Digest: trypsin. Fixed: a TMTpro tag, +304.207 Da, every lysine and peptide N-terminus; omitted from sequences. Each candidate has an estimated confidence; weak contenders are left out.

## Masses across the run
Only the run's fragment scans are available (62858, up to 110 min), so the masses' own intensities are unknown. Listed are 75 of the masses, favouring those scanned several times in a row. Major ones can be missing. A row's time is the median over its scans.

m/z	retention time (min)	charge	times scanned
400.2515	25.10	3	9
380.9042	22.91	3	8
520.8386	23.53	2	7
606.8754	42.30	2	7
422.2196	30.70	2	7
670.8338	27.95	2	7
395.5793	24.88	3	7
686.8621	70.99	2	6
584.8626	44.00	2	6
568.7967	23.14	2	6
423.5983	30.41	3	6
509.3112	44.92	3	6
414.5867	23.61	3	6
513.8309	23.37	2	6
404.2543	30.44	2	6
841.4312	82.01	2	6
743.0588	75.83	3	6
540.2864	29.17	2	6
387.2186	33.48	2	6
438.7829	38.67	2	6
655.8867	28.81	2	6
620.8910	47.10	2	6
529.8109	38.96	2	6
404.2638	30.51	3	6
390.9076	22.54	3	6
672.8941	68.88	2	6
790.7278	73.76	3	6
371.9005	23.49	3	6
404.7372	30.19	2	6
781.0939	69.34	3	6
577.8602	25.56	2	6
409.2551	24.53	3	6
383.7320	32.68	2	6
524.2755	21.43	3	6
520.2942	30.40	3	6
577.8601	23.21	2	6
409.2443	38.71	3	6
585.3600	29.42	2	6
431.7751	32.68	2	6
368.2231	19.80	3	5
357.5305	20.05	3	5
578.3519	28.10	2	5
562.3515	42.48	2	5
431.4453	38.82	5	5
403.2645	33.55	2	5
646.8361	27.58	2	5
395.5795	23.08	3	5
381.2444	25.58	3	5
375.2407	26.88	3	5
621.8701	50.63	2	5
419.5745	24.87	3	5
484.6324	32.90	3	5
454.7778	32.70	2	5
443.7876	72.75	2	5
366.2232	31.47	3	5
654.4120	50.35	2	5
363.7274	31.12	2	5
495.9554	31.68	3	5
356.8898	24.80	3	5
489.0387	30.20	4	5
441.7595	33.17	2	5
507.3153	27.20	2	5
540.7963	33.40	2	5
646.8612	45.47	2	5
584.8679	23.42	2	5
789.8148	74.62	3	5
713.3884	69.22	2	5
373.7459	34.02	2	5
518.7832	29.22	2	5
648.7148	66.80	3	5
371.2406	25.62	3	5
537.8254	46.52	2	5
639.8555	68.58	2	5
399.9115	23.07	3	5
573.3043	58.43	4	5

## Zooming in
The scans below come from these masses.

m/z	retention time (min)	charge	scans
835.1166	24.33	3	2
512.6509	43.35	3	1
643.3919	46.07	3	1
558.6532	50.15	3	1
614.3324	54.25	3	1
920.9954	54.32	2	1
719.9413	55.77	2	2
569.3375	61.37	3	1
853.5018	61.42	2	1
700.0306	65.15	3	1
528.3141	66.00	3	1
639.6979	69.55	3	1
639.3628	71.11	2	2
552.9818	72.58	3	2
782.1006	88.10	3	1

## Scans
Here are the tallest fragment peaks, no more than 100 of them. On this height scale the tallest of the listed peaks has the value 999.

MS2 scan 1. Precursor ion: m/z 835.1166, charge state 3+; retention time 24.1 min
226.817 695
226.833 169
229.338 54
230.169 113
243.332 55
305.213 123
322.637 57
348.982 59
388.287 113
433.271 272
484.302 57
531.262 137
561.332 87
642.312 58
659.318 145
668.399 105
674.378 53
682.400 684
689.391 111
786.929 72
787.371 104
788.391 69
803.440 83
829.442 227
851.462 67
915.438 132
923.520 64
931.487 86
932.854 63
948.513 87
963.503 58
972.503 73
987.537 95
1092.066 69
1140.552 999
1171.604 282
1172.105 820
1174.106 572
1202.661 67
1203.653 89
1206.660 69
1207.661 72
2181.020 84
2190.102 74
Possible peptides:
#1 QQQNQKPQQQQNQNR, 0.99
Assignments: 531.262: y4; 659.318: y5; 787.371: y6; 915.438: y7; 1140.552: y9; 786.929: y10++; 433.271: b1; 561.332: b2; 689.391: b3; 803.440: b4; 931.487: b5; 682.400: b6++; 963.503: y13-NH3++; 829.442: parent-NH3+++; 305.213: cleaved tag

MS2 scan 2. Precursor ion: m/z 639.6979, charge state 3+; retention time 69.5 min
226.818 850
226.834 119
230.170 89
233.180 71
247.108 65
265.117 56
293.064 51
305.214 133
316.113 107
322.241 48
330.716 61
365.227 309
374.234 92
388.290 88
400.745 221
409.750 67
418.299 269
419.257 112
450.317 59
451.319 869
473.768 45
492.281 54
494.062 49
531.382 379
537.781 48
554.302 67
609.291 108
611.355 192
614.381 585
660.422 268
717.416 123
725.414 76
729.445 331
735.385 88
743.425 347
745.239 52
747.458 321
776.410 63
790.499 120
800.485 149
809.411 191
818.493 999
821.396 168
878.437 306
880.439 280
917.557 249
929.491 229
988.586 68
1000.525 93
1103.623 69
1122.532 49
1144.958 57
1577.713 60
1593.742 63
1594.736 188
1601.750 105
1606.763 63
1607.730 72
Possible peptides:
#1 LIESAVAN(deam)AEYK, 0.99
Assignments: 451.319: y1; 614.381: y2; 743.425: y3; 929.491: y5; 1000.525: y6; 418.299: b1; 531.382: b2; 660.422: b3; 747.458: b4; 818.493: b5; 917.557: b6; 1103.623: b8; 725.414: y3-H2O; 729.445: b4-H2O; 800.485: b5-H2O; 790.499: a5; 316.113: int. N(deam)AE; 305.214: cleaved tag

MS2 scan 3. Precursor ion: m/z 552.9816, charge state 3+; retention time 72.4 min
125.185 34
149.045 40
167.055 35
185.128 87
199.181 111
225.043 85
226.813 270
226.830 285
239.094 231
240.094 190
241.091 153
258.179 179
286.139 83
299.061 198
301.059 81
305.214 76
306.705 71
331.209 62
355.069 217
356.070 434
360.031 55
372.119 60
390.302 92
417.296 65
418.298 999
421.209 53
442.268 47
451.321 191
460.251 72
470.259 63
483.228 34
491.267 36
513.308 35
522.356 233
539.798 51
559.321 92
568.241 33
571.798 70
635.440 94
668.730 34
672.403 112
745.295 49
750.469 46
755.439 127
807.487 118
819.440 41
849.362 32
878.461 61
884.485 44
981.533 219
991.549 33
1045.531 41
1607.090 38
Possible peptides:
#1 IPPPEM(ox)LVEGVR, 0.99
Assignments: 331.209: y3; 460.251: y4; 559.321: y5; 672.403: y6; 819.440: y7; 1045.531: y9; 571.798: y10++; 418.298: b1; 755.439: y7-CH4SO; 884.485: y8-CH4SO; 981.533: y9-CH4SO; 539.798: y10-CH4SO++; 390.302: a1; 286.139: int. VEG; 421.209: int. PPPE; 568.241: int. PPPEM(ox); 305.214: cleaved tag

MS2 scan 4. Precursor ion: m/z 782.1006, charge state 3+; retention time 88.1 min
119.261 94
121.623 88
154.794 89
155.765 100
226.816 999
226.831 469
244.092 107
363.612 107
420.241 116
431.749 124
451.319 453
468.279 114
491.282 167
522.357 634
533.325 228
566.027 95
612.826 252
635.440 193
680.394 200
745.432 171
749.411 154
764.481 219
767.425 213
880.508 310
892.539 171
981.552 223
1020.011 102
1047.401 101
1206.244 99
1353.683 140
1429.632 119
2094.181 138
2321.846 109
Possible peptides:
#1 DIFSLTNEEVQELAK, 0.99
Assignments: 451.319: y1; 522.357: y2; 635.440: y3; 764.481: y4; 892.539: y5; 420.241: b1; 533.325: b2; 680.394: b3; 767.425: b4; 880.508: b5; 981.552: b6; 1353.683: b9; 749.411: b4-H2O; 244.092: int. NE

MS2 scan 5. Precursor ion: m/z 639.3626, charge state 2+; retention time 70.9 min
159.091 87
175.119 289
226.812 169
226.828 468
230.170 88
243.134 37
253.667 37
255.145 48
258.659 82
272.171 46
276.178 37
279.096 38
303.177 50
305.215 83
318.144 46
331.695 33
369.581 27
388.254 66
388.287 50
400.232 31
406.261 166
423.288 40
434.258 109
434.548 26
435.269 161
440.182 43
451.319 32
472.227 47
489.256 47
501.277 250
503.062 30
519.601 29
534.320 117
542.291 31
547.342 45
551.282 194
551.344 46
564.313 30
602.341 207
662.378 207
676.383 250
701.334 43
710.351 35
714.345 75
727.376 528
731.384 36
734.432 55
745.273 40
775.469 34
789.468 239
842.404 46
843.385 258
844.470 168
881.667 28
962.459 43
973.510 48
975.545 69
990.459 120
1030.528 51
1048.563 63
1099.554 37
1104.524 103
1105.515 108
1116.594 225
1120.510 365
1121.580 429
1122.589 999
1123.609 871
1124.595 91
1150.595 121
Possible peptides:
#1 ELEIWAGR, 0.99
Assignments: 175.119: y1; 303.177: y3; 489.256: y4; 602.341: y5; 731.384: y6; 844.470: y7; 434.258: b1; 547.342: b2; 676.383: b3; 789.468: b4; 975.545: b5; 472.227: y4-NH3; 406.261: a1; 159.091: immonium W; 305.215: cleaved tag
Probably co-isolated: MDYEFLR (2+), giving 435.269: y3; 551.282: b2; 564.313: y4; 714.345: b3; 727.376: y5; 842.404: y6; 843.385: b4; 990.459: b5

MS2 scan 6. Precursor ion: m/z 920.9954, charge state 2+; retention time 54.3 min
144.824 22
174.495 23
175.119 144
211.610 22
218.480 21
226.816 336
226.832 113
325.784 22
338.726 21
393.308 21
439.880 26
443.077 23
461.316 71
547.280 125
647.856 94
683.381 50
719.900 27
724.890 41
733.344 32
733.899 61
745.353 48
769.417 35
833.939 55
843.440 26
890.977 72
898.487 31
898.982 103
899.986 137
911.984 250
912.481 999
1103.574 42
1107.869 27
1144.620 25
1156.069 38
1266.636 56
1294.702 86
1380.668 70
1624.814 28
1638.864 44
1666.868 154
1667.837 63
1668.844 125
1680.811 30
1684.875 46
Possible peptides:
#1 RNYGSLIGEATAER, 0.99
Assignments: 175.119: y1; 547.280: y5; 733.344: y7; 1103.574: y11; 1266.636: y12; 1380.668: y13; 461.316: b1; 1294.702: b9; 647.856: b9++; 683.381: b10++; 733.899: b11++; 769.417: b12++; 1666.868: b13; 833.939: b13++; 724.890: b11-H2O++; 1638.864: a13; 911.984: parent-H2O++; 912.481: parent-NH3++

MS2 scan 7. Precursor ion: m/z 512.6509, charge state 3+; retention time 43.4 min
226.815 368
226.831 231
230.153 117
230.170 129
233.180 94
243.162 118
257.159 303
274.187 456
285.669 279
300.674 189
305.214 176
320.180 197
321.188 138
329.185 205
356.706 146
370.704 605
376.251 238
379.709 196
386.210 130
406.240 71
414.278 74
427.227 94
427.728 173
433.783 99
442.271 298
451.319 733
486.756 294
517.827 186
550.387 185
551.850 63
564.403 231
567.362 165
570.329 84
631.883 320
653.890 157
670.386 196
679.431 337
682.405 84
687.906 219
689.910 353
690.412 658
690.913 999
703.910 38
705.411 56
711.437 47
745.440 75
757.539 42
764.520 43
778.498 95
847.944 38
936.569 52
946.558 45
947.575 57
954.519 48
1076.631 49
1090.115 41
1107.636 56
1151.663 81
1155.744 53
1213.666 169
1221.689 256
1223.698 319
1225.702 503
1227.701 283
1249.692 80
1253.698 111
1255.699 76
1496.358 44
Possible peptides:
#1 EKPAVEVR, 0.90
Assignments: 274.187: y2; 670.386: y6; 551.850: y7++; 433.783: b2++; 517.827: b4++; 567.362: b5++; 631.883: b6++; 257.159: y2-NH3; 305.214: cleaved tag

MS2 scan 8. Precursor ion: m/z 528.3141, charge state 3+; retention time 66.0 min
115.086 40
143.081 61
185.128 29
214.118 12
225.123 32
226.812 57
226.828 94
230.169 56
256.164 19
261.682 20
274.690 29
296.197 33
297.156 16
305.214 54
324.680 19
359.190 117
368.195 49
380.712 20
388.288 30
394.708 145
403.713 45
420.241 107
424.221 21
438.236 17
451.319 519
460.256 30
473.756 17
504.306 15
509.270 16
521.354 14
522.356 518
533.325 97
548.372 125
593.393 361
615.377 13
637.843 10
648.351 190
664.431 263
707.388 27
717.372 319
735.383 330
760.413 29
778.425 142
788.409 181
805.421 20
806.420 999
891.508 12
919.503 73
Possible peptides:
#1 DLDSAIAAAK, 0.99
Assignments: 451.319: y1; 522.356: y2; 261.682: y2++; 593.393: y3; 664.431: y4; 420.241: b1; 533.325: b2; 648.351: b3; 735.383: b4; 806.420: b5; 919.503: b6; 717.372: b4-H2O; 788.409: b5-H2O; 707.388: a4; 778.425: a5; 891.508: a6; 115.086: int. AA-CO; 143.081: int. AA; 185.128: int. AI; 214.118: int. AAA; 256.164: int. AIA; 305.214: cleaved tag

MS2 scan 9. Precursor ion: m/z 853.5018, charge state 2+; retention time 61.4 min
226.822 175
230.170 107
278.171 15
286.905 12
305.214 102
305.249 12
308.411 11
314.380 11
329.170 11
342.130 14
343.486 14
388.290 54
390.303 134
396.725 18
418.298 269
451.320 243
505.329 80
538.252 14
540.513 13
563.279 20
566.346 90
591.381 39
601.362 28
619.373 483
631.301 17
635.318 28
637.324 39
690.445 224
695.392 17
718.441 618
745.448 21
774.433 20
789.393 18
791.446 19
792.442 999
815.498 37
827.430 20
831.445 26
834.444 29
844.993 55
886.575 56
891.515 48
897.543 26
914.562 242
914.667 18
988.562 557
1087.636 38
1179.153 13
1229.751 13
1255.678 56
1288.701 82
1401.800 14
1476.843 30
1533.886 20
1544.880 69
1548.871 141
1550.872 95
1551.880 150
Possible peptides:
#1 ISNVPVPEDK, 0.99
Assignments: 451.320: y1; 566.346: y2; 695.392: y3; 792.442: y4; 891.515: y5; 988.562: y6; 1087.636: y7; 1288.701: y9; 418.298: b1; 505.329: b2; 619.373: b3; 718.441: b4; 815.498: b5; 914.562: b6; 1255.678: b9; 774.433: y4-H2O; 601.362: b3-H2O; 897.543: b6-NH3; 390.303: a1; 591.381: a3; 690.445: a4; 844.993: parent-NH3++; 342.130: int. PED; 538.252: int. PVPED; 305.214: cleaved tag

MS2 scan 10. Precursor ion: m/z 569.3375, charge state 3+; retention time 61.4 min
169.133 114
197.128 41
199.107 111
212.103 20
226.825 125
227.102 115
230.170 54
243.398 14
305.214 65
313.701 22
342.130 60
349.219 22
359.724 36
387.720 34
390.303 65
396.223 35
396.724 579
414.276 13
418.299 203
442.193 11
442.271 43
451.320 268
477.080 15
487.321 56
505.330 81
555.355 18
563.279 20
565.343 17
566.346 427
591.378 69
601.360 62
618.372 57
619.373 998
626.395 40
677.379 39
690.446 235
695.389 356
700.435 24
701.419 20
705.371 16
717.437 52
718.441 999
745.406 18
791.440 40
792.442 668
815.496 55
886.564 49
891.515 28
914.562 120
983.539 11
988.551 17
Same neutral mass as scan 9, at another charge and at about the same time. Recurring here: that scan's b4, b5, b6, y1, y2, y3, y4 and y5.
Possible peptides:
#1 ISNVPVPEDK, 0.99
Assignments: 451.320: y1; 566.346: y2; 695.389: y3; 792.442: y4; 396.724: y4++; 891.515: y5; 418.299: b1; 505.330: b2; 619.373: b3; 718.441: b4; 815.496: b5; 914.562: b6; 677.379: y3-H2O; 387.720: y4-H2O++; 487.321: b2-H2O; 601.360: b3-H2O; 700.435: b4-H2O; 701.419: b4-NH3; 390.303: a1; 591.378: a3; 690.446: a4; 886.564: a6; 169.133: int. VP-CO; 197.128: int. VP; 199.107: int. PE-CO; 227.102: int. PE; 342.130: int. PED; 305.214: cleaved tag

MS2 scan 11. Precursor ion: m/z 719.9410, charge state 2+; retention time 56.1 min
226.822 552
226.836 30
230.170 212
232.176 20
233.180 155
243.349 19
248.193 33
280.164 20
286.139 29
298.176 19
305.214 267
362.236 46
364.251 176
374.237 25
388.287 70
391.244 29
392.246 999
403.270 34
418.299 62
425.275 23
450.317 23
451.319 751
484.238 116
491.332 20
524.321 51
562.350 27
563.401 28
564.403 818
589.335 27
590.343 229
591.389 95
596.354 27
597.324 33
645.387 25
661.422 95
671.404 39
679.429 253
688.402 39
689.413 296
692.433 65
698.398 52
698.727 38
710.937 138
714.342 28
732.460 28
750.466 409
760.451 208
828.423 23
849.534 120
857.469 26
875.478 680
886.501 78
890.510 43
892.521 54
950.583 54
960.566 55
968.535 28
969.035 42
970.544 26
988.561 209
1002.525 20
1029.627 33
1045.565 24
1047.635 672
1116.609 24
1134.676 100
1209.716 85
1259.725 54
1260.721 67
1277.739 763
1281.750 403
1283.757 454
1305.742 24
Possible peptides:
#1 SPTVADIK, 0.99
Assignments: 451.319: y1; 564.403: y2; 679.429: y3; 750.466: y4; 849.534: y5; 425.275: y5++; 950.583: y6; 1047.635: y7; 524.321: y7++; 392.246: b1; 590.343: b3; 689.413: b4; 760.451: b5; 875.478: b6; 988.561: b7; 661.422: y3-H2O; 732.460: y4-H2O; 1029.627: y7-H2O; 671.404: b4-H2O; 857.469: b6-H2O; 970.544: b7-H2O; 364.251: a1; 562.350: a3; 960.566: a7; 710.937: parent-H2O++; 280.164: int. PTV-H2O; 286.139: int. VAD; 298.176: int. PTV; 484.238: int. PTVAD; 597.324: int. PTVADI; 305.214: cleaved tag

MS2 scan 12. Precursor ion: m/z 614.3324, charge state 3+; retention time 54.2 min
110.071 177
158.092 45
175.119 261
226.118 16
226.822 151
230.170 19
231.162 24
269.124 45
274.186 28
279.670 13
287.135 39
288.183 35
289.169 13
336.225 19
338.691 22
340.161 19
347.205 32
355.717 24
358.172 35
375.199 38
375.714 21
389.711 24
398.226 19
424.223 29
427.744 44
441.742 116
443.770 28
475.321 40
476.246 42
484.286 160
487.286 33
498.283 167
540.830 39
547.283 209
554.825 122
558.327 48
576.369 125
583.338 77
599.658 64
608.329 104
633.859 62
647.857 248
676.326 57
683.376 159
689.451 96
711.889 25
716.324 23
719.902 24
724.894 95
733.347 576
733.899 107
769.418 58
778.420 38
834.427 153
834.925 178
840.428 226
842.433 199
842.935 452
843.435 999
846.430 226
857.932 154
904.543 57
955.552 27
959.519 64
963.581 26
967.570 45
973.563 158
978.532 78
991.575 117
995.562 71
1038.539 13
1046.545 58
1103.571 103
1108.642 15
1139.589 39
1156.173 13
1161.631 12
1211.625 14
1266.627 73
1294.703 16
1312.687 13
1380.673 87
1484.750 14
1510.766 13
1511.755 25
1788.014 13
The same neutral mass as scan 6, in a different charge state and at about the same time. The peaks in common include that scan's b11++, b12++, y1, y5, y7, y11, y12 and y13.
Possible peptides:
#1 RNYGSLIGEATAER, 0.99
Assignments: 175.119: y1; 375.199: y3; 476.246: y4; 547.283: y5; 676.326: y6; 733.347: y7; 846.430: y8; 959.519: y9; 1046.545: y10; 1103.571: y11; 1266.627: y12; 1380.673: y13; 231.162: b1++; 288.183: b2++; 398.226: b4++; 441.742: b5++; 995.562: b6; 498.283: b6++; 1108.642: b7; 554.825: b7++; 583.338: b8++; 1294.703: b9; 647.857: b9++; 683.376: b10++; 733.899: b11++; 769.418: b12++; 158.092: y1-NH3; 287.135: y2-NH3; 358.172: y3-NH3; 716.324: y7-NH3; 558.327: b2-NH3; 279.670: b2-NH3++; 778.420: b4-NH3; 389.711: b4-NH3++; 978.532: b6-NH3; 724.894: b11-H2O++; 967.570: a6; 608.329: parent-H2O+++

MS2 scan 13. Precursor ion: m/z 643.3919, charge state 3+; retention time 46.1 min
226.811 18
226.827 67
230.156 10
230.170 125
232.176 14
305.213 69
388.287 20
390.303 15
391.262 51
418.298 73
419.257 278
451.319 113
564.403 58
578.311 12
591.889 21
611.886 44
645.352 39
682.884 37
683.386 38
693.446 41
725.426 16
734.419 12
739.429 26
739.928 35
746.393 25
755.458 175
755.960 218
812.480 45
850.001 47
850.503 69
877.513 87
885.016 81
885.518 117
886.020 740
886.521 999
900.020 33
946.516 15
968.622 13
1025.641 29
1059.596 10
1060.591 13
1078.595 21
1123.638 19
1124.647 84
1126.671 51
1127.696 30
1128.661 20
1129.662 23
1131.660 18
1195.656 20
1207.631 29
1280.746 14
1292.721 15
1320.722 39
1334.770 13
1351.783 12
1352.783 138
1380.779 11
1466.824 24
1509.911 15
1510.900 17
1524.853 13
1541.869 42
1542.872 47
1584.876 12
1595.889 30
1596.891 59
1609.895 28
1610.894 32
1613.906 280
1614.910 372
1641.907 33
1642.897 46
Possible peptides:
#1 NPQ(deam)TGKEIK, 0.95
Assignments: 451.319: y1; 564.403: y2; 693.446: y3; 591.889: y5++; 1509.911: y8; 755.458: y8++; 419.257: b1; 645.352: b3; 746.393: b4; 682.884: b7++; 739.429: b8++; 391.262: a1; 305.213: cleaved tag; 683.386: b7++ M+1; 739.928: b8++ M+1; 755.960: y8++ M+1

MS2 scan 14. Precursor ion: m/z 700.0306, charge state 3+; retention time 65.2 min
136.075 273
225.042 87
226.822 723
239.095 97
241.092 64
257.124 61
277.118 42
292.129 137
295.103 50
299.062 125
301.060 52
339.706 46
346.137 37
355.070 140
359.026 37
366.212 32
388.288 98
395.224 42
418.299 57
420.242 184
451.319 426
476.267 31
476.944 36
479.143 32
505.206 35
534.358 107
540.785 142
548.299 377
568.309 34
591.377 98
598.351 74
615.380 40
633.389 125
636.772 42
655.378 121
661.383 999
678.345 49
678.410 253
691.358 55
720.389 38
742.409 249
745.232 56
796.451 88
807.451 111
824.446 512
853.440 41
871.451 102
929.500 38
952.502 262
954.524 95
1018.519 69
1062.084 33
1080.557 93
Possible peptides:
#1 DQLYQQFESGM(ox)K, 0.99
Assignments: 451.319: y1; 598.351: y2; 655.378: y3; 742.409: y4; 871.451: y5; 1018.519: y6; 420.242: b1; 548.299: b2; 661.383: b3; 824.446: b4; 952.502: b5; 1080.557: b6; 534.358: y2-CH4SO; 591.377: y3-CH4SO; 678.410: y4-CH4SO; 807.451: y5-CH4SO; 853.440: y5-H2O; 954.524: y6-CH4SO; 633.389: a3; 796.451: a4; 257.124: int. QQ; 277.118: int. FE; 292.129: int. YQ; 136.075: immonium Y

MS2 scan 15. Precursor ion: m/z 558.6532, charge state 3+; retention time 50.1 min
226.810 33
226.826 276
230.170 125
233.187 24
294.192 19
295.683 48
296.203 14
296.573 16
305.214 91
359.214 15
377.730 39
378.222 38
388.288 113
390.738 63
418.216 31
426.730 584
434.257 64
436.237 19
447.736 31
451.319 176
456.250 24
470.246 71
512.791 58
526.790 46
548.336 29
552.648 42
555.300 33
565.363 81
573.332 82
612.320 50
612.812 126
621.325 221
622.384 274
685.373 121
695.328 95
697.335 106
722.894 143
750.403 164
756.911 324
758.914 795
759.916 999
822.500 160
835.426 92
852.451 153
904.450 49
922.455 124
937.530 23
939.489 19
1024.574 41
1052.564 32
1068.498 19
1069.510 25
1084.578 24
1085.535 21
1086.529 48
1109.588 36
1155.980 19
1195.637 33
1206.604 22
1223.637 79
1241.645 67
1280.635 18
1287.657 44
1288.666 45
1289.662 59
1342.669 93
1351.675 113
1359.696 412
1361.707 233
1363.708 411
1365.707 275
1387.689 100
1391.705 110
Possible peptides:
#1 ERFDSLGNK, 0.99
Assignments: 451.319: y1; 565.363: y2; 622.384: y3; 822.500: y5; 937.530: y6; 434.257: b1; 295.683: b2++; 852.451: b4; 426.730: b4++; 939.489: b5; 470.246: b5++; 1052.564: b6; 526.790: b6++; 1109.588: b7; 555.300: b7++; 1223.637: b8; 612.320: b8++; 548.336: y2-NH3; 573.332: b2-NH3; 835.426: b4-NH3; 418.216: b4-NH3++; 922.455: b5-NH3; 1206.604: b8-NH3; 1024.574: a6; 1195.637: a8; 552.648: parent-H2O+++; 305.214: cleaved tag

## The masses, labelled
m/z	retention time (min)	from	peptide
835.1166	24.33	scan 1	QQQNQKPQQQQNQNR
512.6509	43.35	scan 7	EKPAVEVR
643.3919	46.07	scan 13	NPQ(deam)TGKEIK
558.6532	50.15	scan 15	ERFDSLGNK
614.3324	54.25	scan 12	RNYGSLIGEATAER
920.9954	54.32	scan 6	RNYGSLIGEATAER
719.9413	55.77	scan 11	SPTVADIK
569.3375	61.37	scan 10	ISNVPVPEDK
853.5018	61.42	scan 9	ISNVPVPEDK
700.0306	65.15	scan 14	DQLYQQFESGM(ox)K
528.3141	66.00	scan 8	DLDSAIAAAK
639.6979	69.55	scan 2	LIESAVAN(deam)AEYK
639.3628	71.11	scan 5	ELEIWAGR
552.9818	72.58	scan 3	IPPPEM(ox)LVEGVR
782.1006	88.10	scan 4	DIFSLTNEEVQELAK